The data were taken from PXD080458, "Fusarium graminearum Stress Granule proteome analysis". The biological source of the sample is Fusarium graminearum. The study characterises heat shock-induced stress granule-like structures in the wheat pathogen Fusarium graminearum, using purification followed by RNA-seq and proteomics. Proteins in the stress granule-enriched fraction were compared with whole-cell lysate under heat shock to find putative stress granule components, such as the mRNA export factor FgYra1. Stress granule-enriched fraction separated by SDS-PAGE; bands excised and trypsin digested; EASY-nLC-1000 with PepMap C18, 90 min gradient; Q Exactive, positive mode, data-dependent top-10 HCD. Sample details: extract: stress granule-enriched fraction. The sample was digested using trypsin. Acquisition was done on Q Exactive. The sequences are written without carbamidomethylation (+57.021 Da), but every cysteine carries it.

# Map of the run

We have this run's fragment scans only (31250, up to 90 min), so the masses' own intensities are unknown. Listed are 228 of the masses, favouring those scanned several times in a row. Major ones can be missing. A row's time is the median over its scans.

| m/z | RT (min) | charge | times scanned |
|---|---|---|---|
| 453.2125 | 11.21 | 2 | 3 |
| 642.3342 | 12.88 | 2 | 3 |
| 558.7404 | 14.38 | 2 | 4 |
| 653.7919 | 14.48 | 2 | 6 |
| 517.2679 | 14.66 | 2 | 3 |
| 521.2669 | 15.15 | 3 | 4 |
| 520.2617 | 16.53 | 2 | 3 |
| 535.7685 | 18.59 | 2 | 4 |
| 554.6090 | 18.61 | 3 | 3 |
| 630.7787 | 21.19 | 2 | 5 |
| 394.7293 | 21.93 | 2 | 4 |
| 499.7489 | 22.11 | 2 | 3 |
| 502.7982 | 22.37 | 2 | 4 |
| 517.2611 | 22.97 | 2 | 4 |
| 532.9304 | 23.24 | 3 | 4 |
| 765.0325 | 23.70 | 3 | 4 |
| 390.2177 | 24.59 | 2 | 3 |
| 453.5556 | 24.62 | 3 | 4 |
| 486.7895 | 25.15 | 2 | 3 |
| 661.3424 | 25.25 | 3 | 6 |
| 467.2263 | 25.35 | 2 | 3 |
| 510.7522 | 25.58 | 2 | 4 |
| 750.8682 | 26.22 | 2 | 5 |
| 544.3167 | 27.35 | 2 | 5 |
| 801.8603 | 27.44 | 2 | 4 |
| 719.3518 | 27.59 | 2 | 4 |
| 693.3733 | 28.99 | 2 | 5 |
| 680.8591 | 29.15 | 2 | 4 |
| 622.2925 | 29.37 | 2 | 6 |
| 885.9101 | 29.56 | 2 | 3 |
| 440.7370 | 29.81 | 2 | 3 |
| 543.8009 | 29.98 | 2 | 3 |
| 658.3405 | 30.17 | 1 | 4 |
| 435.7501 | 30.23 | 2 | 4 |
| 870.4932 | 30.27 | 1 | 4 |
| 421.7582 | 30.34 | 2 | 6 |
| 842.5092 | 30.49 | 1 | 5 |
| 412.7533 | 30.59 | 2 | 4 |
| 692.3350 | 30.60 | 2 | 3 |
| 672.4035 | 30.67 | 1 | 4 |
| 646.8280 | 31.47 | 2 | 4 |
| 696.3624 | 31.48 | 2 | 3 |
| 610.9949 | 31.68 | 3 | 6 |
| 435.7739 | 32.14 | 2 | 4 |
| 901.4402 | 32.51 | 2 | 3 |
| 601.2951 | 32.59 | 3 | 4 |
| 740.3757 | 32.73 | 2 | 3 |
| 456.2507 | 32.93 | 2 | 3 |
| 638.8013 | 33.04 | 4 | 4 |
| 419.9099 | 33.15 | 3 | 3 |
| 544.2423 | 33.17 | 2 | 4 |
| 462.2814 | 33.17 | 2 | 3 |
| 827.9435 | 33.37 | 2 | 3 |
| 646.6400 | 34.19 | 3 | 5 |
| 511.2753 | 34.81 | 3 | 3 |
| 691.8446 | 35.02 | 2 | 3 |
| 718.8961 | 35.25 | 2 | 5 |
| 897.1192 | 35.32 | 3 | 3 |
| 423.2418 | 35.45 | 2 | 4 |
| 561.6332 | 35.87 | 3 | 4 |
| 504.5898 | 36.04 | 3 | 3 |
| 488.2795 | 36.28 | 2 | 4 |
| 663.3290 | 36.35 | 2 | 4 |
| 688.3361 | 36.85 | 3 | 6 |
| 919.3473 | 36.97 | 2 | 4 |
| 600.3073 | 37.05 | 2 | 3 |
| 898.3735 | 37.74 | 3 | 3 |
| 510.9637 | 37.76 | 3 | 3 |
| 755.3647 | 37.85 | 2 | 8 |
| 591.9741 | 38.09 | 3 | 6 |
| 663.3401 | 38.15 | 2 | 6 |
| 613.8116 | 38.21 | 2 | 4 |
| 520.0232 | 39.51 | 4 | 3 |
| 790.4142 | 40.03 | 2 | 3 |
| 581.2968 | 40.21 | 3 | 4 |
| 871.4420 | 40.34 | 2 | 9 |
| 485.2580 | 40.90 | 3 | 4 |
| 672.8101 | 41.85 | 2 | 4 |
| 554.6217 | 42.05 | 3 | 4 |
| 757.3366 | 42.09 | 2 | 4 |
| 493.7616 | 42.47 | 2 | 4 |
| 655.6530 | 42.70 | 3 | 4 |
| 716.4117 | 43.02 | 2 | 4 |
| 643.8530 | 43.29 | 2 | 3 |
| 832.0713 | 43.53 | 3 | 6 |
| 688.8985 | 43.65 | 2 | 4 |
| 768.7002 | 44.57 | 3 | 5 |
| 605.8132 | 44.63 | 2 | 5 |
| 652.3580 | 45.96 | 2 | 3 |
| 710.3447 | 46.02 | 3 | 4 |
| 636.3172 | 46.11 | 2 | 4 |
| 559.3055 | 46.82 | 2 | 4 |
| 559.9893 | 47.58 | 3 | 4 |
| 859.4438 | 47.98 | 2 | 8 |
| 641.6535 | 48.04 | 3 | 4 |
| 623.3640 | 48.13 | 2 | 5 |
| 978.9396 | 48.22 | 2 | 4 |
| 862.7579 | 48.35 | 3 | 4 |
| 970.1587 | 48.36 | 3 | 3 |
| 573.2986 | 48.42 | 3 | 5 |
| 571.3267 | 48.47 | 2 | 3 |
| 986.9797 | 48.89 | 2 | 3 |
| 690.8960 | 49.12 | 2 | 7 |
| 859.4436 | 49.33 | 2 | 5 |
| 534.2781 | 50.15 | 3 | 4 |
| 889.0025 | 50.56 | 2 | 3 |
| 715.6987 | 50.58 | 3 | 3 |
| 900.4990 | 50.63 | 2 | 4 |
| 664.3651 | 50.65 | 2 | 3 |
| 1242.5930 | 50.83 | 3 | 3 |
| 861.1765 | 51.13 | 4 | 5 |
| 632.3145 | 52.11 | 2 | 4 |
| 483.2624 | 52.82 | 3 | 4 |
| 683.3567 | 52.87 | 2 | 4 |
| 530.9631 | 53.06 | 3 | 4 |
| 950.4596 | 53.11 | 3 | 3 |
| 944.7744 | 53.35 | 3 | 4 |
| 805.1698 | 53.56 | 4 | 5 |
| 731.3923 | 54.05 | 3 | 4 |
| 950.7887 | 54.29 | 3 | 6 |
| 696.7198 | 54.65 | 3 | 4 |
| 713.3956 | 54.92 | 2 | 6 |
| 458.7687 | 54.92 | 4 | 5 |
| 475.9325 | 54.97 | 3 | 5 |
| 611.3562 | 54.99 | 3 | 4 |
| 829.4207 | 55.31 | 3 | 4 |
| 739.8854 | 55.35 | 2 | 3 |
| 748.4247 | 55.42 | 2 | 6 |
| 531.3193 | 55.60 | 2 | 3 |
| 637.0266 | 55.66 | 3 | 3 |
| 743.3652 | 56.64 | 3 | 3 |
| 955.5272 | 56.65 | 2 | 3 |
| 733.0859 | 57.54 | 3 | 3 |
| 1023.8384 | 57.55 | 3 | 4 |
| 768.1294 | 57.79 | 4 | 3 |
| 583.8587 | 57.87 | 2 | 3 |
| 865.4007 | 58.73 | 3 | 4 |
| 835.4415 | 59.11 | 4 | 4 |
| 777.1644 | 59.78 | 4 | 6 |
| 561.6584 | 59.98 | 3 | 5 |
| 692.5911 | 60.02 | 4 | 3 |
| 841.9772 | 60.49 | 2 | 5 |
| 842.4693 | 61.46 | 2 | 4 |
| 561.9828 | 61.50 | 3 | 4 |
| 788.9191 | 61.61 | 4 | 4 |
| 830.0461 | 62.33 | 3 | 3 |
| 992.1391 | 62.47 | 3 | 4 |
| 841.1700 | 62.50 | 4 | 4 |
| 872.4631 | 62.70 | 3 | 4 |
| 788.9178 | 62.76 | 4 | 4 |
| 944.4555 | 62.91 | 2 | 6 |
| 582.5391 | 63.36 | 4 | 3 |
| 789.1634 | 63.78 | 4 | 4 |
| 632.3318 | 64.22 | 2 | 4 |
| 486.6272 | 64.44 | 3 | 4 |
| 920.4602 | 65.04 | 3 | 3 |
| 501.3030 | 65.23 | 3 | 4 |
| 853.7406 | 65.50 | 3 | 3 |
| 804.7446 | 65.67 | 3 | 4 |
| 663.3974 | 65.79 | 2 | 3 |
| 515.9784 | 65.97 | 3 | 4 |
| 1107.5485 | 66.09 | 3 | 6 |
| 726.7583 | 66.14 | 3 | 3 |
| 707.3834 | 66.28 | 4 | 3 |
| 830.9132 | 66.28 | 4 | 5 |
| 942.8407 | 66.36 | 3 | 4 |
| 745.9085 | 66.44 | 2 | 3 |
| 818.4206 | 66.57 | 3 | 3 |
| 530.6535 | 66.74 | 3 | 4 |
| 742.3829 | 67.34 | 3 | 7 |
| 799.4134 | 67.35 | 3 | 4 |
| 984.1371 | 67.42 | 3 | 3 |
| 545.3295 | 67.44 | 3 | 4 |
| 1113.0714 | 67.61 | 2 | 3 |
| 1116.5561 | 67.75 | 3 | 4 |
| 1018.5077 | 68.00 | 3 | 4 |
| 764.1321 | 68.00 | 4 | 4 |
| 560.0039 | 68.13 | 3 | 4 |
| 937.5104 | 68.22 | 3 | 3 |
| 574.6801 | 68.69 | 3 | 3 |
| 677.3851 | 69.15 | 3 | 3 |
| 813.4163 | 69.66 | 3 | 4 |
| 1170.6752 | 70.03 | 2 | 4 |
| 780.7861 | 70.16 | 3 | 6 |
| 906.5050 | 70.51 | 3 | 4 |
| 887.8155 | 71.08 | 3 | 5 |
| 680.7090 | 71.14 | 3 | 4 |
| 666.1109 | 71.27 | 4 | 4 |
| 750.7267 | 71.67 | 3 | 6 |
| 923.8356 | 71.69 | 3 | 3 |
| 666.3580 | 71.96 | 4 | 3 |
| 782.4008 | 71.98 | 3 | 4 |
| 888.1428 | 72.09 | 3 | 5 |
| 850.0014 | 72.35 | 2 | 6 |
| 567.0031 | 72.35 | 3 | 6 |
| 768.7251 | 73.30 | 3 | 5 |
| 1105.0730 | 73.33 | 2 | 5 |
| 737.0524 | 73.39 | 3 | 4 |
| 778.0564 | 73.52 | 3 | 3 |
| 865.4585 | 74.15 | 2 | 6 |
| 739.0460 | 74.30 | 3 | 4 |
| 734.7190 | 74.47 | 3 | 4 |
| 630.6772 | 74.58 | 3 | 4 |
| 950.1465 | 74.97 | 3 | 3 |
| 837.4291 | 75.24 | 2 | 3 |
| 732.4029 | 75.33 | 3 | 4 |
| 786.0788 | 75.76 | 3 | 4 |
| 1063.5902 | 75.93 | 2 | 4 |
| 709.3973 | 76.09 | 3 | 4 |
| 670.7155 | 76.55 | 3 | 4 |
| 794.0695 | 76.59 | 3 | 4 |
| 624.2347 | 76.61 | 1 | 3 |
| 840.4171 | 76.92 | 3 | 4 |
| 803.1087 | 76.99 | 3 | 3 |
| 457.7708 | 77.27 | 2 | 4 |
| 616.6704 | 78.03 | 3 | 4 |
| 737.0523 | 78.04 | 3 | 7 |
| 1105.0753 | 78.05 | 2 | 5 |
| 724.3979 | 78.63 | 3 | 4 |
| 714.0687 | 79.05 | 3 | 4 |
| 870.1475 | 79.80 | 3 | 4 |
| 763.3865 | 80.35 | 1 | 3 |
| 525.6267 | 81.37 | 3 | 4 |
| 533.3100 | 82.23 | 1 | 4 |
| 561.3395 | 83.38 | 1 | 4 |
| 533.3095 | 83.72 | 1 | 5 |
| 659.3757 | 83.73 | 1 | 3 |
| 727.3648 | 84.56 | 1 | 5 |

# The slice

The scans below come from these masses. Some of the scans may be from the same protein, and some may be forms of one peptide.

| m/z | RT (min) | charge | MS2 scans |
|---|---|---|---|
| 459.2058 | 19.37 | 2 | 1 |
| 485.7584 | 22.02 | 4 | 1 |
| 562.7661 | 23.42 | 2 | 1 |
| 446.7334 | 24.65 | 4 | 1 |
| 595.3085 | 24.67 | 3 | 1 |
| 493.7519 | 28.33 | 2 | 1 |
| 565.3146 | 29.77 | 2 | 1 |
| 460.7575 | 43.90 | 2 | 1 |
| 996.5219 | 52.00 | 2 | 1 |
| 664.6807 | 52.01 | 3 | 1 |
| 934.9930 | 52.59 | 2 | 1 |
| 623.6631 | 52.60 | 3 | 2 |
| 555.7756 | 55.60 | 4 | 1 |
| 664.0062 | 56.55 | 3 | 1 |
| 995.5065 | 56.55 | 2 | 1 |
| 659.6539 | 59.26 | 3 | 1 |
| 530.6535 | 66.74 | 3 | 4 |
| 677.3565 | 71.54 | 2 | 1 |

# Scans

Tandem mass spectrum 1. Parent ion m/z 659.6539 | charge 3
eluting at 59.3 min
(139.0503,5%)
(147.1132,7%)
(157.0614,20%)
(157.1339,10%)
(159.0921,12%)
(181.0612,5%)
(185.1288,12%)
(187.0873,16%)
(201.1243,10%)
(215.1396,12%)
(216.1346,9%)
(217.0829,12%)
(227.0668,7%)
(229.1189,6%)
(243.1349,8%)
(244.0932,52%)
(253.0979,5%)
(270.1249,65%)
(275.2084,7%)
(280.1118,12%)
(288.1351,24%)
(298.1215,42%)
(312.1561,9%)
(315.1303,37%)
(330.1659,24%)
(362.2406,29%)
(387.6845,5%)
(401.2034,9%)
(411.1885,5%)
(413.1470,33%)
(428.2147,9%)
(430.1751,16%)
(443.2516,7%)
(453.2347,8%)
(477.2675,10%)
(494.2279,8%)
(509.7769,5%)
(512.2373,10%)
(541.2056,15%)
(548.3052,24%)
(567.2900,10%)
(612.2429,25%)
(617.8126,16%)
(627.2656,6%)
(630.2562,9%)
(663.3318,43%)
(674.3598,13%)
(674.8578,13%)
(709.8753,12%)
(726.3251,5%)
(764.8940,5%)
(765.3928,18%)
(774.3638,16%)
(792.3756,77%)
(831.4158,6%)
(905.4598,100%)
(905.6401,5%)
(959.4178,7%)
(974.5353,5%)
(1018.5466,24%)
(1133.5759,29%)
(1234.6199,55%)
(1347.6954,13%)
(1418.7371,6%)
Annotation: 147.1132 = y1 | 275.2084 = y2 | 362.2406 = y3 | 477.2675 = y4 | 548.3052 = y5 | 663.3318 = y6 | 792.3756 = y7 | 905.4598 = y8 | 453.2347 = y8++ | 1018.5466 = y9 | 509.7769 = y9++ | 1133.5759 = y10 | 567.2900 = y10++ | 1234.6199 = y11 | 617.8126 = y11++ | 1347.6954 = y12 | 674.3598 = y12++ | 1418.7371 = y13 | 709.8753 = y13++ | 831.4158 = y15++ | 630.2562 = b5 | 959.4178 = b8 | 774.3638 = y7-H2O | 387.6845 = y7-H2O++ | 764.8940 = y14-H2O++ | 765.3928 = y14-NH3++ | 298.1215 = b2-H2O | 413.1470 = b3-H2O | 541.2056 = b4-H2O | 612.2429 = b5-H2O | 288.1351 = a2 | 157.1339 = int AL-CO | 185.1288 = int AL | 201.1243 = int DI-CO | 215.1396 = int LT | 216.1346 = int SK | 217.0829 = int TD | 229.1189 = int DI | 243.1349 = int LE | 244.0932 = int DQ | 312.1561 = int LTD-H2O | 315.1303 = int DQA | 330.1659 = int LTD | 401.2034 = int ALTD | 428.2147 = int DQAL | 430.1751 = int WDQ | 443.2516 = int LTDI | 159.0921 = immonium W | 674.8578 = y12++ iso1
Leading candidate: EWDQALTDILEDADSKK (99%)
Source protein: Uncharacterized protein (FUG_LOCUS356340, A0A2H3FGB4, Gibberella zeae)

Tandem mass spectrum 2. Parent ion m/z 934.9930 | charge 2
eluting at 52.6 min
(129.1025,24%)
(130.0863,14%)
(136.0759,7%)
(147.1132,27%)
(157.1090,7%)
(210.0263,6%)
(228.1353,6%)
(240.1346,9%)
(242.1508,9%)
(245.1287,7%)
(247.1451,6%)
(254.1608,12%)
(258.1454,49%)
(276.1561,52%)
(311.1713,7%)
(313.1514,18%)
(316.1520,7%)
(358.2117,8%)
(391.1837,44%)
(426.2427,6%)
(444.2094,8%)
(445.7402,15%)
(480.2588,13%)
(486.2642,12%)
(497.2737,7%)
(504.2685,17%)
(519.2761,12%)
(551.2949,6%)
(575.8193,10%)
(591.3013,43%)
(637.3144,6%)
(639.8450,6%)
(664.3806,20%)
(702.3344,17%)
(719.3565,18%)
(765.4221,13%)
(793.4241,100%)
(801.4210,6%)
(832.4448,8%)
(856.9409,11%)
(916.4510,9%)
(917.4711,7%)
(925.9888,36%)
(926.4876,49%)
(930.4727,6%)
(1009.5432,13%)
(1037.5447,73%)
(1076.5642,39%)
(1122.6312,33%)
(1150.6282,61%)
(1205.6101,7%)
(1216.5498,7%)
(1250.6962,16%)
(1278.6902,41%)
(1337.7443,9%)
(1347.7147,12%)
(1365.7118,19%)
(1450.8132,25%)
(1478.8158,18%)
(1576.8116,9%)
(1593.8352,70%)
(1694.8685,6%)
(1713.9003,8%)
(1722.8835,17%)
Annotation: 147.1132 = y1 | 276.1561 = y2 | 391.1837 = y3 | 504.2685 = y4 | 591.3013 = y5 | 719.3565 = y6 | 832.4448 = y7 | 1076.5642 = y9 | 1205.6101 = y10 | 856.9409 = y15++ | 254.1608 = b2 | 480.2588 = b4 | 551.2949 = b5 | 664.3806 = b6 | 793.4241 = b7 | 445.7402 = b8++ | 1037.5447 = b9 | 519.2761 = b9++ | 1150.6282 = b10 | 575.8193 = b10++ | 1278.6902 = b11 | 639.8450 = b11++ | 1365.7118 = b12 | 1478.8158 = b13 | 1593.8352 = b14 | 1722.8835 = b15 | 129.1025 = y1-H2O | 130.0863 = y1-NH3 | 258.1454 = y2-H2O | 702.3344 = y6-NH3 | 1694.8685 = y15-H2O | 1347.7147 = b12-H2O | 1576.8116 = b14-NH3 | 1009.5432 = a9 | 1122.6312 = a10 | 1250.6962 = a11 | 1450.8132 = a13 | 925.9888 = prec-H2O++ | 926.4876 = prec-NH3++ | 242.1508 = int IQ | 245.1287 = int PF | 316.1520 = int SLD | 358.2117 = int PFI | 444.2094 = int QSLD
Leading candidate: RPPEALEPFIQSLDEK (99%)
Source protein: Uncharacterized protein (FUG_LOCUS356340, A0A2H3FGB4, Gibberella zeae)

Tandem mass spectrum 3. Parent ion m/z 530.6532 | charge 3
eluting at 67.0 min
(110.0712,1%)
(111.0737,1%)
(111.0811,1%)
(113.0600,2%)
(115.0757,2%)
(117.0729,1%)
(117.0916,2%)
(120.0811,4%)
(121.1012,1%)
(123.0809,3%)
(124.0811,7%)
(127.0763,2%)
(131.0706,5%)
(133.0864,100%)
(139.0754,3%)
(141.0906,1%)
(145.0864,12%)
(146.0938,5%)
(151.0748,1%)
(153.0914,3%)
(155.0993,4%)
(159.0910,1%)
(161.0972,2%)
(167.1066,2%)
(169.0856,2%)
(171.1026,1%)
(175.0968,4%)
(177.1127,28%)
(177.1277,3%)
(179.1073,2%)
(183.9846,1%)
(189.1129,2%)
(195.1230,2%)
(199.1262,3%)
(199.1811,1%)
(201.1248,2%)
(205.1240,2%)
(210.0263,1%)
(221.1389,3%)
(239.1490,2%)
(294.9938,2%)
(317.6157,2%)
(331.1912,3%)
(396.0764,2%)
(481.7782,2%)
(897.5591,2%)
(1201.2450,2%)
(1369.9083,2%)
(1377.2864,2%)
Annotation: none
Leading candidate: no reliable match

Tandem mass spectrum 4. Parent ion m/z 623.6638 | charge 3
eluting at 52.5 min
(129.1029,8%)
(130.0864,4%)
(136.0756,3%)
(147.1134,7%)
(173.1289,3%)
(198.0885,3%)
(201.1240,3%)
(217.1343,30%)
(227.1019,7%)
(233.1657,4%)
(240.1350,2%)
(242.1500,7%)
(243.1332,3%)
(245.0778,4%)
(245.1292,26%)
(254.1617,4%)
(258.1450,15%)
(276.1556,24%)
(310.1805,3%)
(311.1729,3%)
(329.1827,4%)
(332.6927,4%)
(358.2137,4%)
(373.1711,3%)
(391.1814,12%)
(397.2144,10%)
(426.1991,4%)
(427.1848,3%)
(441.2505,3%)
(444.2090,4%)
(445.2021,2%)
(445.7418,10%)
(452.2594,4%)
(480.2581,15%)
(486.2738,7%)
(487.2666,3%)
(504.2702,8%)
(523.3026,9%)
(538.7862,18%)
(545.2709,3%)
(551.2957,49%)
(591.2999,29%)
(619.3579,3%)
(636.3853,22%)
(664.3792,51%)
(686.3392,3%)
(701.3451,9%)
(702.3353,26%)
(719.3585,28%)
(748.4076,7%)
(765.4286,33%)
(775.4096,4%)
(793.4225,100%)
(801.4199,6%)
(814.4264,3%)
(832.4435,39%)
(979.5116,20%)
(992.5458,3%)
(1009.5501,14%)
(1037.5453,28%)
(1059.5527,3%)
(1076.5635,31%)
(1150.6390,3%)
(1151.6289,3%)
Same neutral mass as scan 2, in a different charge state and at about the same time. Shared peaks include that scan's y1, y2, y3, y4, y5, y6, y7 and y9.
Annotation: 147.1134 = y1 | 276.1556 = y2 | 391.1814 = y3 | 504.2702 = y4 | 591.2999 = y5 | 719.3585 = y6 | 832.4435 = y7 | 979.5116 = y8 | 1076.5635 = y9 | 538.7862 = y9++ | 254.1617 = b2 | 480.2581 = b4 | 551.2957 = b5 | 664.3792 = b6 | 332.6927 = b6++ | 793.4225 = b7 | 397.2144 = b7++ | 445.7418 = b8++ | 1037.5453 = b9 | 1150.6390 = b10 | 129.1029 = y1-H2O | 130.0864 = y1-NH3 | 258.1450 = y2-H2O | 373.1711 = y3-H2O | 701.3451 = y6-H2O | 702.3353 = y6-NH3 | 814.4264 = y7-H2O | 775.4096 = b7-H2O | 452.2594 = a4 | 523.3026 = a5 | 636.3853 = a6 | 765.4286 = a7 | 1009.5501 = a9 | 173.1289 = int SL-CO | 201.1240 = int SL | 217.1343 = int PF-CO | 227.1019 = int PE | 242.1500 = int IQ | 243.1332 = int LE | 245.0778 = int DE | 245.1292 = int PF | 311.1729 = int IQS-H2O | 329.1827 = int IQS | 358.2137 = int PFI | 444.2090 = int QSLD | 486.2738 = int PFIQ
Leading candidate: RPPEALEPFIQSLDEK (99%)
Source protein: Uncharacterized protein (FUG_LOCUS356340, A0A2H3FGB4, Gibberella zeae)

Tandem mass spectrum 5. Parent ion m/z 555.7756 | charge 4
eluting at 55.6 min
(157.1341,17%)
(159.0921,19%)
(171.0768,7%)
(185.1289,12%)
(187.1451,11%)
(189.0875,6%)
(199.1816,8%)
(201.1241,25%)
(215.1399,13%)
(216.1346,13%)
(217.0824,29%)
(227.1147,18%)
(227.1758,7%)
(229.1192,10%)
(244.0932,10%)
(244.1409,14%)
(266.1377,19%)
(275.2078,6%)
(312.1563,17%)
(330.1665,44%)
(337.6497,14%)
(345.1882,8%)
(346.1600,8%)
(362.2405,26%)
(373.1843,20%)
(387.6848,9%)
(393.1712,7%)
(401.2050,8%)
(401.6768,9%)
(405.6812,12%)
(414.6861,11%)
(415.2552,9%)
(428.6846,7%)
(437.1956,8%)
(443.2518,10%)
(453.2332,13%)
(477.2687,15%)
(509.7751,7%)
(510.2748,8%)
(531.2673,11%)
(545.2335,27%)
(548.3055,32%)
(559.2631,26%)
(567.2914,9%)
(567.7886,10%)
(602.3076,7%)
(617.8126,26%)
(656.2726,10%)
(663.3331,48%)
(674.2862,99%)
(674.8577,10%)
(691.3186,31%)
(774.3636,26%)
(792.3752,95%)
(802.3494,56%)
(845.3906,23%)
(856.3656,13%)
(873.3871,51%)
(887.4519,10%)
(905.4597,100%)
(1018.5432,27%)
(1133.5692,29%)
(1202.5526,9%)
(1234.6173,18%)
Compared with scan 1, this peptide measures about 243.13 Da heavier. Shared peaks include that scan's y8, y8++, y9, y9++, y10, y10++, y11 and y11++. Shifted by that mass: scan 1's b5 to 873.3871 (b7 here), b8 to 1202.5526 (b10 here).
Annotation: 275.2078 = y2 | 362.2405 = y3 | 477.2687 = y4 | 548.3055 = y5 | 663.3331 = y6 | 792.3752 = y7 | 905.4597 = y8 | 453.2332 = y8++ | 1018.5432 = y9 | 509.7751 = y9++ | 1133.5692 = y10 | 567.2914 = y10++ | 1234.6173 = y11 | 617.8126 = y11++ | 244.1409 = b2 | 373.1843 = b3 | 559.2631 = b4 | 674.2862 = b5 | 337.6497 = b5++ | 802.3494 = b6 | 401.6768 = b6++ | 873.3871 = b7 | 437.1956 = b7++ | 1202.5526 = b10 | 774.3636 = y7-H2O | 387.6848 = y7-H2O++ | 887.4519 = y8-H2O | 227.1147 = b2-NH3 | 856.3656 = b7-NH3 | 428.6846 = b7-NH3++ | 345.1882 = a3 | 531.2673 = a4 | 845.3906 = a7 | 157.1341 = int AL-CO | 185.1289 = int AL | 187.1451 = int LT-CO | 189.0875 = int TD-CO | 199.1816 = int IL-CO | 201.1241 = int DI-CO | 215.1399 = int LT | 216.1346 = int SK | 217.0824 = int TD | 227.1758 = int IL | 229.1192 = int DI | 244.0932 = int DQ | 312.1563 = int LTD-H2O | 330.1665 = int LTD | 401.2050 = int ALTD | 443.2518 = int LTDI | 159.0921 = immonium W | 510.2748 = y9++ iso1 | 567.7886 = y10++ iso1
Leading candidate: SREWDQALTDILEDADSKK (99%)
Source protein: Uncharacterized protein (FUG_LOCUS356340, A0A2H3FGB4, Gibberella zeae)

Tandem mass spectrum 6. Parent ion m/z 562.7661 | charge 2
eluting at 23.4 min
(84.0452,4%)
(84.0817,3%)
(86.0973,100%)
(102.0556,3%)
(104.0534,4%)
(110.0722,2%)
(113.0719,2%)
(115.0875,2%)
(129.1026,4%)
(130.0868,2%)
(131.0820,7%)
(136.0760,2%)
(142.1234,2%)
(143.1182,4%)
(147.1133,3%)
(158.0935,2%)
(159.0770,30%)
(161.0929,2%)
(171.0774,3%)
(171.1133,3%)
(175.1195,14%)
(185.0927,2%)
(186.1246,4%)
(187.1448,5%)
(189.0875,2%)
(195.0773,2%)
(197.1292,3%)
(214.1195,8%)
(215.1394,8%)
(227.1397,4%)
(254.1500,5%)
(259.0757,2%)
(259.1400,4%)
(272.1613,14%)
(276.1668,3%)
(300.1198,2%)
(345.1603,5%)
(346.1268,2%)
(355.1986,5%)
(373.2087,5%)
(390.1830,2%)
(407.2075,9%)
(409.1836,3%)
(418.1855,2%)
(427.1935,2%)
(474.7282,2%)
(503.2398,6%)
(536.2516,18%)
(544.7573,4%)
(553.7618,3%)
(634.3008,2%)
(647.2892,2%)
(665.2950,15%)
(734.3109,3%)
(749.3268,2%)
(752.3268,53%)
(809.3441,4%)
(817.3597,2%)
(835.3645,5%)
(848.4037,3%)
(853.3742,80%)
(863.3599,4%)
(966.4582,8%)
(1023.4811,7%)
Annotation: none
Leading candidate: no reliable match

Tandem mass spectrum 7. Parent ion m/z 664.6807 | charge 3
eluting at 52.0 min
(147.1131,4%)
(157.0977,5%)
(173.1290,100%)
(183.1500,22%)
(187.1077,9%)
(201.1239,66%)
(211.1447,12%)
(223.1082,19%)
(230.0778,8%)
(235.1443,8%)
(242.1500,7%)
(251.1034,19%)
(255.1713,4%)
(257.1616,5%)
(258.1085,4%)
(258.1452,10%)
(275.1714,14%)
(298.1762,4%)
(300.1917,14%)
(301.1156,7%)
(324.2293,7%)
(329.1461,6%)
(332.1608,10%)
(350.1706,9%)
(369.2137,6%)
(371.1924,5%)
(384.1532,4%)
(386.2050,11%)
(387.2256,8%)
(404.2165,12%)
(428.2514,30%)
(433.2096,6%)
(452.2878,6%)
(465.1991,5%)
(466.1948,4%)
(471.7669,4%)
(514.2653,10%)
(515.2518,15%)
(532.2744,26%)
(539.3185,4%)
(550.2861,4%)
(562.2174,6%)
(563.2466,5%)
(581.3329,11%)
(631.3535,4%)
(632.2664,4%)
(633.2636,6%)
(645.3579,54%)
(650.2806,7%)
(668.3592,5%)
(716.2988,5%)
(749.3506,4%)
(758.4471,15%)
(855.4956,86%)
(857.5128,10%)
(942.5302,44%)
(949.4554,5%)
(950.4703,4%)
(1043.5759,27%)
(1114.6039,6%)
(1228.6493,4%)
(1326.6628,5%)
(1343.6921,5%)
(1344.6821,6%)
Annotation: 147.1131 = y1 | 275.1714 = y2 | 404.2165 = y3 | 532.2744 = y4 | 645.3579 = y5 | 758.4471 = y6 | 855.4956 = y7 | 428.2514 = y7++ | 942.5302 = y8 | 471.7669 = y8++ | 1043.5759 = y9 | 1114.6039 = y10 | 1228.6493 = y11 | 1343.6921 = y12 | 201.1239 = b2 | 300.1917 = b3 | 387.2256 = b4 | 550.2861 = b5 | 949.4554 = b9 | 257.1616 = y2-H2O | 258.1452 = y2-NH3 | 386.2050 = y3-H2O | 514.2653 = y4-H2O | 515.2518 = y4-NH3 | 1326.6628 = y12-NH3 | 369.2137 = b4-H2O | 631.3535 = b6-H2O | 173.1290 = a2 | 183.1500 = int PI-CO | 187.1077 = int VS | 211.1447 = int PI | 223.1082 = int SY-CO | 230.0778 = int DN | 242.1500 = int LQ | 251.1034 = int SY | 258.1085 = int QE | 298.1762 = int SPI | 301.1156 = int DNA | 324.2293 = int PIL | 329.1461 = int VDN | 332.1608 = int VSY-H2O | 350.1706 = int VSY | 371.1924 = int LQE | 452.2878 = int PILQ | 465.1991 = int SYVD | 581.3329 = int PILQE
Leading candidate: SLVSYVDNATSPILQEQK (99%)
Source protein: Uncharacterized protein (FUG_LOCUS356340, A0A2H3FGB4, Gibberella zeae)

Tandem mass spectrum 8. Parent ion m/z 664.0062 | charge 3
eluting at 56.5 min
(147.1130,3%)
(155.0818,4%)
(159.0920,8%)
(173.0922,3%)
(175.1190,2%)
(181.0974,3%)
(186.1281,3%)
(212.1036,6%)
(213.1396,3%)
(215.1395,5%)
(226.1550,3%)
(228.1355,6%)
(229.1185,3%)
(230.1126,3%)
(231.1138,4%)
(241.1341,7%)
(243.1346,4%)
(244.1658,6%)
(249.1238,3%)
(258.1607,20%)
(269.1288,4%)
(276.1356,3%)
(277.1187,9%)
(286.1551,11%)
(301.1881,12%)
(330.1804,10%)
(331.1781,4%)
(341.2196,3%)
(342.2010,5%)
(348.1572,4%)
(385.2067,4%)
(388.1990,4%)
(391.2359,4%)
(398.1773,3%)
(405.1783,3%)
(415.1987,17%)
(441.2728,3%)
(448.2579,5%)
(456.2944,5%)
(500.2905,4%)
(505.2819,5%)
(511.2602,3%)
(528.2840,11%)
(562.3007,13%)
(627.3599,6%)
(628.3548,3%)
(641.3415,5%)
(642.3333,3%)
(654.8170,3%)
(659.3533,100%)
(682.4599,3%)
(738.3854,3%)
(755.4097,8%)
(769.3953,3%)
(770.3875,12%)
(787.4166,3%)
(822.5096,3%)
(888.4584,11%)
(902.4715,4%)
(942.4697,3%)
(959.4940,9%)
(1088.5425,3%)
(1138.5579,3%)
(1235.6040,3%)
Annotation: 147.1130 = y1 | 244.1658 = y2 | 301.1881 = y3 | 448.2579 = y4 | 505.2819 = y5 | 562.3007 = y6 | 659.3533 = y7 | 330.1804 = y7++ | 787.4166 = y8 | 888.4584 = y9 | 959.4940 = y10 | 1088.5425 = y11 | 1235.6040 = y12 | 286.1551 = b2 | 415.1987 = b3 | 528.2840 = b4 | 627.3599 = b5 | 755.4097 = b6 | 902.4715 = b7 | 226.1550 = y2-H2O | 642.3333 = y7-NH3 | 770.3875 = y8-NH3 | 942.4697 = y10-NH3 | 738.3854 = b6-NH3 | 258.1607 = a2 | 500.2905 = a4 | 155.0818 = int PG | 173.0922 = int AT | 212.1036 = int PGG | 215.1395 = int EI-CO | 228.1355 = int VQ | 229.1185 = int VE | 230.1126 = int TQ | 243.1346 = int EI | 249.1238 = int FE-CO | 276.1356 = int QF | 277.1187 = int FE | 341.2196 = int IVQ | 342.2010 = int VEI | 348.1572 = int FEA | 405.1783 = int QFE | 441.2728 = int VEIV | 159.0920 = immonium W
Leading candidate: WVEIVQFEATQPGGFGPK (99%)
Source protein: Uncharacterized protein (FUG_LOCUS356340, A0A2H3FGB4, Gibberella zeae)

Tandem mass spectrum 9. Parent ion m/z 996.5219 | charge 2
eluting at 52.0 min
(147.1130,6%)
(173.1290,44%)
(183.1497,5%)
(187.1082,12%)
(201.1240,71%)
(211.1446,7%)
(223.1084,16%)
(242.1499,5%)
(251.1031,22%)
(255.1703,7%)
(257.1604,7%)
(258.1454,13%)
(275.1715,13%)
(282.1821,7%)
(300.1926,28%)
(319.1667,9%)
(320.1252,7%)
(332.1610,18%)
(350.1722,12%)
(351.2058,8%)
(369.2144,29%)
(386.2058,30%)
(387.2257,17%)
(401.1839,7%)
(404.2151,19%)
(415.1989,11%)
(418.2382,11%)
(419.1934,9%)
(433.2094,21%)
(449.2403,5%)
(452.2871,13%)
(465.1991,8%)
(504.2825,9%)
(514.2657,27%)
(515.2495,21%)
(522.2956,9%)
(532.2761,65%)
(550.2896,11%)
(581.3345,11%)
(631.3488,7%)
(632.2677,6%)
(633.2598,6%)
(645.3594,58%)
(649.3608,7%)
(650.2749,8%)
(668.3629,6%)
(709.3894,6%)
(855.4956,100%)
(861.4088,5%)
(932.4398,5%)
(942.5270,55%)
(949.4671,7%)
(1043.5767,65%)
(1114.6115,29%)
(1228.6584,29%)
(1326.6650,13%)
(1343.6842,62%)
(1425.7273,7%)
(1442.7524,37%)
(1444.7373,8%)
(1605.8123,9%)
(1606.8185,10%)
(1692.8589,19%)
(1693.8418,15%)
The same neutral mass as scan 7, at another charge and at about the same time. Recurring here: scan 7's y4, y5, y7, y8, y9, y10, y11 and y12.
Annotation: 147.1130 = y1 | 275.1715 = y2 | 404.2151 = y3 | 532.2761 = y4 | 645.3594 = y5 | 855.4956 = y7 | 942.5270 = y8 | 1043.5767 = y9 | 522.2956 = y9++ | 1114.6115 = y10 | 1228.6584 = y11 | 1343.6842 = y12 | 1442.7524 = y13 | 1605.8123 = y14 | 1692.8589 = y15 | 201.1240 = b2 | 300.1926 = b3 | 387.2257 = b4 | 550.2896 = b5 | 649.3608 = b6 | 949.4671 = b9 | 257.1604 = y2-H2O | 258.1454 = y2-NH3 | 386.2058 = y3-H2O | 514.2657 = y4-H2O | 515.2495 = y4-NH3 | 1326.6650 = y12-NH3 | 1425.7273 = y13-NH3 | 282.1821 = b3-H2O | 369.2144 = b4-H2O | 631.3488 = b6-H2O | 861.4088 = b8-NH3 | 932.4398 = b9-NH3 | 173.1290 = a2 | 183.1497 = int PI-CO | 187.1082 = int VS | 211.1446 = int PI | 223.1084 = int SY-CO | 242.1499 = int LQ | 251.1031 = int SY | 332.1610 = int VSY-H2O | 350.1722 = int VSY | 449.2403 = int VSYV | 452.2871 = int PILQ | 465.1991 = int SYVD | 581.3345 = int PILQE | 709.3894 = int PILQEQ | 1606.8185 = y14 iso1
Leading candidate: SLVSYVDNATSPILQEQK (99%)
Source protein: Uncharacterized protein (FUG_LOCUS356340, A0A2H3FGB4, Gibberella zeae)

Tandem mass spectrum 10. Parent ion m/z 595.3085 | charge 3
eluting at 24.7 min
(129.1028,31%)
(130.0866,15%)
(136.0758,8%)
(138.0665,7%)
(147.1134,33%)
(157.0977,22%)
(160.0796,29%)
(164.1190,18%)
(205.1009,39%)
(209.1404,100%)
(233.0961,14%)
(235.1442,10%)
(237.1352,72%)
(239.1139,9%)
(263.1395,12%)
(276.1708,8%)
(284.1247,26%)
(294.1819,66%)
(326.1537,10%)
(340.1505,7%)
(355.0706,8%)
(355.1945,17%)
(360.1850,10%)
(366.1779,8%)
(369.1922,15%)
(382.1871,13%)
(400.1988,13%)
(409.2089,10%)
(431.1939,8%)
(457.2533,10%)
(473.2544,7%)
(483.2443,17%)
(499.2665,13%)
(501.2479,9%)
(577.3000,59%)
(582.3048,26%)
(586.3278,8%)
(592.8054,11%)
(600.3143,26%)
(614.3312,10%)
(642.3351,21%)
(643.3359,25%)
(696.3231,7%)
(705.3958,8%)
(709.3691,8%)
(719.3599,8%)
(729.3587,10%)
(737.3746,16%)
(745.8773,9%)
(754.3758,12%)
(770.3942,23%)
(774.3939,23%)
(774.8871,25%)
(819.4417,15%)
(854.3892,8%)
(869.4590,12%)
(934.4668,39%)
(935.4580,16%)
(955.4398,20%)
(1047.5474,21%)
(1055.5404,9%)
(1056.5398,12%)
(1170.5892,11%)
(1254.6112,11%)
Annotation: 147.1134 = y1 | 294.1819 = y2 | 409.2089 = y3 | 577.3000 = y5 | 705.3958 = y6 | 819.4417 = y7 | 934.4668 = y8 | 1047.5474 = y9 | 592.8054 = y10++ | 643.3359 = y11++ | 774.3939 = y13++ | 237.1352 = b2 | 400.1988 = b3 | 499.2665 = b4 | 600.3143 = b5 | 737.3746 = b6 | 369.1922 = b6++ | 483.2443 = b8++ | 745.8773 = b13++ | 129.1028 = y1-H2O | 130.0866 = y1-NH3 | 276.1708 = y2-H2O | 382.1871 = b3-H2O | 582.3048 = b5-H2O | 719.3599 = b6-H2O | 360.1850 = b6-H2O++ | 209.1404 = a2 | 235.1442 = int VY-CO | 239.1139 = int TH | 263.1395 = int VY | 284.1247 = int PAD | 366.1779 = int HID | 431.1939 = int PADF | 501.2479 = int YVTH | 136.0758 = immonium Y
Leading candidate: HVYVTHIDNKPADFK (99%)
Source protein: Uncharacterized protein (FUG_LOCUS356340, A0A2H3FGB4, Gibberella zeae)
Probably mixed in: MTPSGHNWVQGQGAGPR, charge 3, m/z 593.95; its peaks: 233.0961 = b2 | 457.2533 = y5 | 642.3351 = y7 | 770.3942 = y8 | 869.4590 = y9 | 1055.5404 = y10

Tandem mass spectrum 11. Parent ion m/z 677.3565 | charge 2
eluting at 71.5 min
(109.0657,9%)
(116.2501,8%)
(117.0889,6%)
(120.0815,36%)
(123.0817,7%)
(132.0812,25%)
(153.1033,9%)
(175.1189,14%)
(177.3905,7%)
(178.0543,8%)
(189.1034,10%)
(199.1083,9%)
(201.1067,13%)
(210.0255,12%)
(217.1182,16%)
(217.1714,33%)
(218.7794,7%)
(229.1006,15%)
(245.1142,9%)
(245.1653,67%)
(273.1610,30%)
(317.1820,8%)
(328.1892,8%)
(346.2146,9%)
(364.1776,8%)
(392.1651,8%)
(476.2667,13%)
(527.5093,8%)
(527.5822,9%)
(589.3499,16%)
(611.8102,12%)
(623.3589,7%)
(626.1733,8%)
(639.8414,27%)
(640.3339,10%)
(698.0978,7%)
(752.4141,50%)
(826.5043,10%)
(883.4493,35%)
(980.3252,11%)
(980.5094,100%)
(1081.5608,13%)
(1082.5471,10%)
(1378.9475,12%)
Annotation: none
Leading candidate: no reliable match

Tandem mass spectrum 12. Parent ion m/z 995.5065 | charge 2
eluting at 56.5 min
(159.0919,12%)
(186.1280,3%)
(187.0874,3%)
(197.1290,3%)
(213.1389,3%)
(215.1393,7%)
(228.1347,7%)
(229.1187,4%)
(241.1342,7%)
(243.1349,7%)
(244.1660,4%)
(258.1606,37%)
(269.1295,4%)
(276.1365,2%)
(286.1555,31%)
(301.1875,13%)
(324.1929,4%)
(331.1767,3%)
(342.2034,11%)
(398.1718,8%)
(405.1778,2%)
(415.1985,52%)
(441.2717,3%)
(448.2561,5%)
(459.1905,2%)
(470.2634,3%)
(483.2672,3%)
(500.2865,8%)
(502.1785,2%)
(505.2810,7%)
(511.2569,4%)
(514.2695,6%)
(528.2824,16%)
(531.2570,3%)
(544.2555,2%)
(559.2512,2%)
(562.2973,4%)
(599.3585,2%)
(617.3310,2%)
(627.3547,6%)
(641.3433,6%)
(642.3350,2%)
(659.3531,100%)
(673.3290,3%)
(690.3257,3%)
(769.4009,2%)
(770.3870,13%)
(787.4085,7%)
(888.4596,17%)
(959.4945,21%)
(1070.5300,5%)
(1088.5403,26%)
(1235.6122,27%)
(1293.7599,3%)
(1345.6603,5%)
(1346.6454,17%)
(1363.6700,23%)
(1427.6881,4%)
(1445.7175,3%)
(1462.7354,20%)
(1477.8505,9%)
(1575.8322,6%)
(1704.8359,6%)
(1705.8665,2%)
Same neutral mass as scan 8, at another charge and at about the same time. Recurring here: that scan's y5, y6, y7, y8, y9, y10, y11 and y12.
Annotation: 244.1660 = y2 | 301.1875 = y3 | 448.2561 = y4 | 505.2810 = y5 | 562.2973 = y6 | 659.3531 = y7 | 787.4085 = y8 | 888.4596 = y9 | 959.4945 = y10 | 1088.5403 = y11 | 1235.6122 = y12 | 1363.6700 = y13 | 1462.7354 = y14 | 1575.8322 = y15 | 286.1555 = b2 | 415.1985 = b3 | 528.2824 = b4 | 627.3547 = b5 | 770.3870 = y8-NH3 | 1070.5300 = y11-H2O | 1345.6603 = y13-H2O | 1346.6454 = y13-NH3 | 673.3290 = y13-H2O++ | 1445.7175 = y14-NH3 | 258.1606 = a2 | 500.2865 = a4 | 599.3585 = a5 | 215.1393 = int EI-CO | 228.1347 = int VQ | 229.1187 = int VE | 243.1349 = int EI | 276.1365 = int QF | 324.1929 = int VEI-H2O | 342.2034 = int VEI | 405.1778 = int QFE | 441.2717 = int VEIV | 470.2634 = int EIVQ | 159.0919 = immonium W
Leading candidate: WVEIVQFEATQPGGFGPK (99%)
Source protein: Uncharacterized protein (FUG_LOCUS356340, A0A2H3FGB4, Gibberella zeae)

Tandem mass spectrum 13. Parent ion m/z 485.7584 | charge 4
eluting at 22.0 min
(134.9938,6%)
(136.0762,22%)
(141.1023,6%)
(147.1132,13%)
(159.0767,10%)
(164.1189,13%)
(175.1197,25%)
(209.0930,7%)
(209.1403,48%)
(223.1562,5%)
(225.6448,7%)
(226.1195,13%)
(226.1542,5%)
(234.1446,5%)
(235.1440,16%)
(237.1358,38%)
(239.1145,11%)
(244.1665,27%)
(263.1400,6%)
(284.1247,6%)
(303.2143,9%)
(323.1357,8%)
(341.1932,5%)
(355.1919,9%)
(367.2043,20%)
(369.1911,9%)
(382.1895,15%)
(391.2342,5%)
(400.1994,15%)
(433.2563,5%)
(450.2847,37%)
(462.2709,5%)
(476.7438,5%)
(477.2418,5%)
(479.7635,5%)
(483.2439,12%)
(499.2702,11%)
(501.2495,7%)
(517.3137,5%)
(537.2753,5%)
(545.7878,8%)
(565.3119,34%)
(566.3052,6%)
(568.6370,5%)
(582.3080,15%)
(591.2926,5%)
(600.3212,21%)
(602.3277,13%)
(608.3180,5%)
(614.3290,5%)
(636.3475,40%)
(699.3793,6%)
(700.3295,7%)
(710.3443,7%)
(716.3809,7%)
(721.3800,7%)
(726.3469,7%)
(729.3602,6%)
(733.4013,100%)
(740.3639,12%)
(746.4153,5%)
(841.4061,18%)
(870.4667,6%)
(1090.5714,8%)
Relative to scan 10, the neutral mass is about 156.10 Da heavier. Shared peaks include scan 10's b2, b3, b4, b5, b6++ and b8++. Moved by the same mass: that scan's y1 to 303.2143 (y2 here), y2 to 450.2847 (y3 here), y3 to 565.3119 (y4 here), y5 to 733.4013 (y6 here), y8 to 1090.5714 (y9 here).
Annotation: 175.1197 = y1 | 303.2143 = y2 | 450.2847 = y3 | 225.6448 = y3++ | 565.3119 = y4 | 636.3475 = y5 | 733.4013 = y6 | 367.2043 = y6++ | 1090.5714 = y9 | 545.7878 = y9++ | 602.3277 = y10++ | 721.3800 = y12++ | 568.6370 = y14+++ | 237.1358 = b2 | 400.1994 = b3 | 499.2702 = b4 | 600.3212 = b5 | 369.1911 = b6++ | 483.2439 = b8++ | 433.2563 = y3-NH3 | 716.3809 = y6-NH3 | 479.7635 = y8-NH3++ | 537.2753 = y9-NH3++ | 382.1895 = b3-H2O | 582.3080 = b5-H2O | 209.1403 = a2 | 226.1542 = int KP | 235.1440 = int VY-CO | 239.1145 = int TH | 263.1400 = int VY | 284.1247 = int PAD | 501.2495 = int YVTH | 136.0762 = immonium Y
Leading candidate: HVYVTHIDNKPADFKR (99%)
Source protein: Uncharacterized protein (FUG_LOCUS356340, A0A2H3FGB4, Gibberella zeae)

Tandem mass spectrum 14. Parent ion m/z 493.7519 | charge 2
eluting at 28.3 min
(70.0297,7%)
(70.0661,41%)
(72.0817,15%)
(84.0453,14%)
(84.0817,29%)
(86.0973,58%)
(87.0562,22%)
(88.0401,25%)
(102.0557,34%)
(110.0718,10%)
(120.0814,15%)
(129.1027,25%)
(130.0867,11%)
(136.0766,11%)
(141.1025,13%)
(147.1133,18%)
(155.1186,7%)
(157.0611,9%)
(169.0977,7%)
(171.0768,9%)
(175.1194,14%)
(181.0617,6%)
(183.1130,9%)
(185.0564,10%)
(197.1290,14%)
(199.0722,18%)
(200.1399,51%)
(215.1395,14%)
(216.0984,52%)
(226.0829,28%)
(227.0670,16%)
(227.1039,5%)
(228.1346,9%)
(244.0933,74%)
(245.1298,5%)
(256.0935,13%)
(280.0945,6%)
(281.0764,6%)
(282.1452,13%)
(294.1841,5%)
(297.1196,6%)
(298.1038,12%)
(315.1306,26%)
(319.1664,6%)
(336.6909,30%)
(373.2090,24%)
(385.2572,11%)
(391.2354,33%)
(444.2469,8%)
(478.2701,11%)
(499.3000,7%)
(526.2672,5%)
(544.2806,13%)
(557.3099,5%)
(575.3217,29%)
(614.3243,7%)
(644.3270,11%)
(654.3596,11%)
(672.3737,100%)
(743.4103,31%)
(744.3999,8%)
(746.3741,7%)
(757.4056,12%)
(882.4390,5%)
Annotation: 147.1133 = y1 | 294.1841 = y2 | 391.2354 = y3 | 478.2701 = y4 | 575.3217 = y5 | 672.3737 = y6 | 336.6909 = y6++ | 743.4103 = y7 | 244.0933 = b2 | 315.1306 = b3 | 129.1027 = y1-H2O | 130.0867 = y1-NH3 | 557.3099 = y5-H2O | 654.3596 = y6-H2O | 226.0829 = b2-H2O | 227.0670 = b2-NH3 | 297.1196 = b3-H2O | 298.1038 = b3-NH3 | 87.0562 = a1 | 216.0984 = a2 | 141.1025 = int AP-CO | 169.0977 = int AP | 245.1298 = int PF | 282.1452 = int PPS | 526.2672 = int PPSPF | 70.0661 = immonium P | 84.0453 = immonium E-H2O | 84.0817 = immonium K-NH3 | 102.0557 = immonium E | 120.0814 = immonium F
Leading candidate: NEAPPSPFK (99%)
Source protein: Uncharacterized protein (FUG_LOCUS356340, A0A2H3FGB4, Gibberella zeae)

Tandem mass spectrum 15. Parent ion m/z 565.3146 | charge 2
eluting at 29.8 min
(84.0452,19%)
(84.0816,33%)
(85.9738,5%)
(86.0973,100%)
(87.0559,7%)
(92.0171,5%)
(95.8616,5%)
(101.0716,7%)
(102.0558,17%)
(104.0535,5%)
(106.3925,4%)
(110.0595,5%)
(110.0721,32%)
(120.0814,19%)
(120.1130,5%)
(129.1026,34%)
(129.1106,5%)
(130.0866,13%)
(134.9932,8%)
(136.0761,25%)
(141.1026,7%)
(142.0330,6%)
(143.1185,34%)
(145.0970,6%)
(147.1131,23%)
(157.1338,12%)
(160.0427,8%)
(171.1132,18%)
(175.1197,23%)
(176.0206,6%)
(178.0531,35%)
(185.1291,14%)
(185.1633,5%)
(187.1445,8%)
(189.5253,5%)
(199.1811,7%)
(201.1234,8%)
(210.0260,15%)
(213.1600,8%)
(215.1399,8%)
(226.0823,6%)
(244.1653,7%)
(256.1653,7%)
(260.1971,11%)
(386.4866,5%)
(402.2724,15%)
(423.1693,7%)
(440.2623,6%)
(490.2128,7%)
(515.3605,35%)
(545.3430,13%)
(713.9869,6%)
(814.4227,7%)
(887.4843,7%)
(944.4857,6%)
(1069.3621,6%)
Annotation: none
Leading candidate: none found

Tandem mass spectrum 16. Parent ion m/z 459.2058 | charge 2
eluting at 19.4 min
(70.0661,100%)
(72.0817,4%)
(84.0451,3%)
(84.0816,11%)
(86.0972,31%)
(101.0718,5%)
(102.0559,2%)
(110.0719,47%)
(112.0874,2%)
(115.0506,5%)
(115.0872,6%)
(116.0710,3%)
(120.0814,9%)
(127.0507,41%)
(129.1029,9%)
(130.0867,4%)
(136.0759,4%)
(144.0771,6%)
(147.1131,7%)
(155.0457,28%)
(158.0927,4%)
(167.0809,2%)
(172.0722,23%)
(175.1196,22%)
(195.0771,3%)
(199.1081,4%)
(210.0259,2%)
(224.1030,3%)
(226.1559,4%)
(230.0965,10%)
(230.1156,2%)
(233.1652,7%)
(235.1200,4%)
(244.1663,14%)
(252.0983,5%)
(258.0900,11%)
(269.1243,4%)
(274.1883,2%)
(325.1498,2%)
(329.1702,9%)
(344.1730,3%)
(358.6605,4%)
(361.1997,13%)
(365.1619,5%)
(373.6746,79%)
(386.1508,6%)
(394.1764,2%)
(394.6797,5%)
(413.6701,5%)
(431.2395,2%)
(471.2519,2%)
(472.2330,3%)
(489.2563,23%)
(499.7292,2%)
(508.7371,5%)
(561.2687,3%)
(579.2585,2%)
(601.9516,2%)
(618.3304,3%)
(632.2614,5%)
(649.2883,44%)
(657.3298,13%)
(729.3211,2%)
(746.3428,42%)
Annotation: 175.1196 = y1 | 361.1997 = y2 | 489.2563 = y3 | 649.2883 = y4 | 325.1498 = y4++ | 746.3428 = y5 | 373.6746 = y5++ | 172.0722 = b2 | 269.1243 = b3 | 158.0927 = y1-NH3 | 344.1730 = y2-NH3 | 472.2330 = y3-NH3 | 632.2614 = y4-NH3 | 729.3211 = y5-NH3 | 365.1619 = y5-NH3++ | 155.0457 = b2-NH3 | 252.0983 = b3-NH3 | 144.0771 = a2 | 230.0965 = int PC-CO | 258.0900 = int PC | 386.1508 = int PCQ | 70.0661 = immonium P | 84.0451 = immonium Q-NH3 | 101.0718 = immonium Q | 112.0874 = immonium R-NH3
Leading candidate: GNPCQWR (99%)
Source protein: Uncharacterized protein (FUG_LOCUS356340, A0A2H3FGB4, Gibberella zeae)

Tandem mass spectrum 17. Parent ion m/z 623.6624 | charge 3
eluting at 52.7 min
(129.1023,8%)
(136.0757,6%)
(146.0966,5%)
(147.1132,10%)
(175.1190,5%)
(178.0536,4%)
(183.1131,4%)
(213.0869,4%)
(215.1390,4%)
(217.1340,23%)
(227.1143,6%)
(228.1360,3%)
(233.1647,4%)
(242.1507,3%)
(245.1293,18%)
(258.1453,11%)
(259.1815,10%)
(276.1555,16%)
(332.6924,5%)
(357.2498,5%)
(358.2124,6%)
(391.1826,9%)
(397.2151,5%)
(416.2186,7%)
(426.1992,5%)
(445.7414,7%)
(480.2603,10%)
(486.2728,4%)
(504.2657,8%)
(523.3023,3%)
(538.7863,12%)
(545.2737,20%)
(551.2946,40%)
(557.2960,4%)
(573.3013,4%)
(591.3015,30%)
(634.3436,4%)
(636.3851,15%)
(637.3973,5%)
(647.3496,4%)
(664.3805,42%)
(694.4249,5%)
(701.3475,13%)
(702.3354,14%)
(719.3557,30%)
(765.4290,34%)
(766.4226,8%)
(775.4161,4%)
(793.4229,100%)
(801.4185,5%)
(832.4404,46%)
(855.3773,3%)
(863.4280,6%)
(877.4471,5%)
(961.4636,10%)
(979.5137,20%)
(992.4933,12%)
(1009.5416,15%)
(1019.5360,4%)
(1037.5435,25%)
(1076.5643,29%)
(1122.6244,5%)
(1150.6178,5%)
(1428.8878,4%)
Same precursor as scan 4 and at about the same time. Shared peaks include scan 4's y3, y4, y5, y6, y7, y8, y9 and y9++.
Annotation: 147.1132 = y1 | 276.1555 = y2 | 391.1826 = y3 | 504.2657 = y4 | 591.3015 = y5 | 719.3557 = y6 | 832.4404 = y7 | 979.5137 = y8 | 1076.5643 = y9 | 538.7863 = y9++ | 480.2603 = b4 | 551.2946 = b5 | 664.3805 = b6 | 332.6924 = b6++ | 793.4229 = b7 | 397.2151 = b7++ | 445.7414 = b8++ | 1037.5435 = b9 | 1150.6178 = b10 | 129.1023 = y1-H2O | 258.1453 = y2-H2O | 701.3475 = y6-H2O | 702.3354 = y6-NH3 | 647.3496 = b6-NH3 | 775.4161 = b7-H2O | 1019.5360 = b9-H2O | 523.3023 = a5 | 636.3851 = a6 | 765.4290 = a7 | 1009.5416 = a9 | 217.1340 = int PF-CO | 242.1507 = int IQ | 245.1293 = int PF | 358.2124 = int PFI | 486.2728 = int PFIQ | 573.3013 = int PFIQS
Leading candidate: RPPEALEPFIQSLDEK (99%)
Source protein: Uncharacterized protein (FUG_LOCUS356340, A0A2H3FGB4, Gibberella zeae)

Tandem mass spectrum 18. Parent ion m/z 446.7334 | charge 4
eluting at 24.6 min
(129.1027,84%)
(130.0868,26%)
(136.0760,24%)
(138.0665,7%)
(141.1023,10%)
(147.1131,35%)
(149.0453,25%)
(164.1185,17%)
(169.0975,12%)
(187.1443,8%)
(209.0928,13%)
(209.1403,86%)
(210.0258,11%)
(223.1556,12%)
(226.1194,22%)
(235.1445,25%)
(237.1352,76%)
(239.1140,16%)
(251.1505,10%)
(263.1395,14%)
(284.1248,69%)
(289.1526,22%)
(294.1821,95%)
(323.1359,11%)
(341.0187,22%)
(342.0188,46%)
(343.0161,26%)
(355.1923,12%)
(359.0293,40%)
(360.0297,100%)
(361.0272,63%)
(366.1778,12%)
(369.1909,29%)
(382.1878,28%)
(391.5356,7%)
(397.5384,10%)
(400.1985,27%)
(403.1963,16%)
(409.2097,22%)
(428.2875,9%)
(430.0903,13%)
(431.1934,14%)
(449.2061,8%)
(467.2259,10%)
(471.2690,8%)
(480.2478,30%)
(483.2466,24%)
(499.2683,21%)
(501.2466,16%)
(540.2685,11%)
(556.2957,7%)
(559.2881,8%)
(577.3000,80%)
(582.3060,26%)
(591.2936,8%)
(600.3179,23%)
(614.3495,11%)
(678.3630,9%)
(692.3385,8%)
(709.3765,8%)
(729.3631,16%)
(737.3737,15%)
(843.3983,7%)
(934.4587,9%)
Same neutral mass as scan 10, at another charge and at about the same time. Shared peaks include scan 10's b6, b6++, b8++, y1, y2, y3, y5 and y8.
Annotation: 147.1131 = y1 | 294.1821 = y2 | 409.2097 = y3 | 480.2478 = y4 | 577.3000 = y5 | 289.1526 = y5++ | 934.4587 = y8 | 237.1352 = b2 | 400.1985 = b3 | 499.2683 = b4 | 600.3179 = b5 | 737.3737 = b6 | 369.1909 = b6++ | 483.2466 = b8++ | 540.2685 = b9++ | 129.1027 = y1-H2O | 130.0868 = y1-NH3 | 559.2881 = y5-H2O | 382.1878 = b3-H2O | 582.3060 = b5-H2O | 209.1403 = a2 | 471.2690 = a4 | 709.3765 = a6 | 141.1023 = int PA-CO | 169.0975 = int PA | 223.1556 = int HI-CO | 235.1445 = int VY-CO | 239.1140 = int TH | 251.1505 = int HI | 263.1395 = int VY | 284.1248 = int PAD | 366.1778 = int HID | 431.1934 = int PADF | 467.2259 = int THID | 501.2466 = int YVTH | 136.0760 = immonium Y
Leading candidate: HVYVTHIDNKPADFK (99%)
Source protein: Uncharacterized protein (FUG_LOCUS356340, A0A2H3FGB4, Gibberella zeae)

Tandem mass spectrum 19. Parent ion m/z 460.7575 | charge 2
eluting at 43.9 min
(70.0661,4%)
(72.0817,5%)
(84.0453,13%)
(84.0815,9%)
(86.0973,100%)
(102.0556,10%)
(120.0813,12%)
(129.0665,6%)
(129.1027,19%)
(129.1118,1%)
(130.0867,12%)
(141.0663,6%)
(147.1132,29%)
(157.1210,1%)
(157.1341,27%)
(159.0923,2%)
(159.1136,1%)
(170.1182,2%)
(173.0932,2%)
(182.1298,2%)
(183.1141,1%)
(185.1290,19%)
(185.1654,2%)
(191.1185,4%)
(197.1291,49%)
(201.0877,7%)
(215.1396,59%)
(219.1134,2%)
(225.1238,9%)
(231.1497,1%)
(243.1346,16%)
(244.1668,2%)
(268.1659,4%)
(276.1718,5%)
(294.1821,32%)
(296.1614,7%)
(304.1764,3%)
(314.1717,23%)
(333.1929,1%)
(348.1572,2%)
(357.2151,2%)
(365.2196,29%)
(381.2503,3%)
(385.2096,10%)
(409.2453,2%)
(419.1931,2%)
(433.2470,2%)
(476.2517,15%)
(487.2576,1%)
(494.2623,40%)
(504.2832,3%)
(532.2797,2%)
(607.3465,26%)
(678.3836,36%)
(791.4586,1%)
Annotation: 147.1132 = y1 | 294.1821 = y2 | 365.2196 = y3 | 494.2623 = y4 | 607.3465 = y5 | 304.1764 = y5++ | 678.3836 = y6 | 243.1346 = b2 | 314.1717 = b3 | 129.1027 = y1-H2O | 130.0867 = y1-NH3 | 276.1718 = y2-H2O | 476.2517 = y4-H2O | 225.1238 = b2-H2O | 296.1614 = b3-H2O | 409.2453 = b4-H2O | 102.0556 = a1 | 215.1396 = a2 | 157.1341 = int LA-CO | 173.0932 = int EA-CO | 185.1290 = int LA | 191.1185 = int AF-CO | 201.0877 = int EA | 219.1134 = int AF | 348.1572 = int EAF | 385.2096 = int ALEA | 84.0453 = immonium E-H2O | 84.0815 = immonium K-NH3 | 86.0973 = immonium L/I | 120.0813 = immonium F
Leading candidate: ELALEAFK (99%)
Source protein: Uncharacterized protein (FUG_LOCUS356340, A0A2H3FGB4, Gibberella zeae)

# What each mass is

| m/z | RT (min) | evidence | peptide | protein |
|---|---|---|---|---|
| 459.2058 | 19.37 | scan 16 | GNPCQWR | Uncharacterized protein (A0A2H3FGB4) |
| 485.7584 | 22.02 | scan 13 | HVYVTHIDNKPADFKR | Uncharacterized protein (A0A2H3FGB4) |
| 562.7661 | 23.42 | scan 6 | unassigned | - |
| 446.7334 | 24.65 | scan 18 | HVYVTHIDNKPADFK | Uncharacterized protein (A0A2H3FGB4) |
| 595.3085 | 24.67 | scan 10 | HVYVTHIDNKPADFK | Uncharacterized protein (A0A2H3FGB4) |
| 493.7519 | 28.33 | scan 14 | NEAPPSPFK | Uncharacterized protein (A0A2H3FGB4) |
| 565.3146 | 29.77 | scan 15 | unassigned | - |
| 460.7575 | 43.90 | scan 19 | ELALEAFK | Uncharacterized protein (A0A2H3FGB4) |
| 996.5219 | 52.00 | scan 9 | SLVSYVDNATSPILQEQK | Uncharacterized protein (A0A2H3FGB4) |
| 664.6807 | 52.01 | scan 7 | SLVSYVDNATSPILQEQK | Uncharacterized protein (A0A2H3FGB4) |
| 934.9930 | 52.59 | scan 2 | RPPEALEPFIQSLDEK | Uncharacterized protein (A0A2H3FGB4) |
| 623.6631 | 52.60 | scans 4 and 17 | RPPEALEPFIQSLDEK | Uncharacterized protein (A0A2H3FGB4) |
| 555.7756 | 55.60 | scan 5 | SREWDQALTDILEDADSKK | Uncharacterized protein (A0A2H3FGB4) |
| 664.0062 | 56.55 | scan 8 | WVEIVQFEATQPGGFGPK | Uncharacterized protein (A0A2H3FGB4) |
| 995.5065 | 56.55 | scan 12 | WVEIVQFEATQPGGFGPK | Uncharacterized protein (A0A2H3FGB4) |
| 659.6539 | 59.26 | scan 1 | EWDQALTDILEDADSKK | Uncharacterized protein (A0A2H3FGB4) |
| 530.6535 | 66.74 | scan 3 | probably an ethoxylated polymer, in a series 44.026 Da apart in neutral mass | - |
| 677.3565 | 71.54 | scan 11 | unassigned | - |

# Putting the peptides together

- Scans 1, 2, 4, 5, 7, 8, 9, 10, 12, 13, 14, 16, 17, 18 and 19: 10 peptides of Uncharacterized protein (FUG_LOCUS356340, A0A2H3FGB4, Gibberella zeae). These scans cover residues 20-60, 149-155, 170-206, 234-241 and 292-309 of its 342 residues.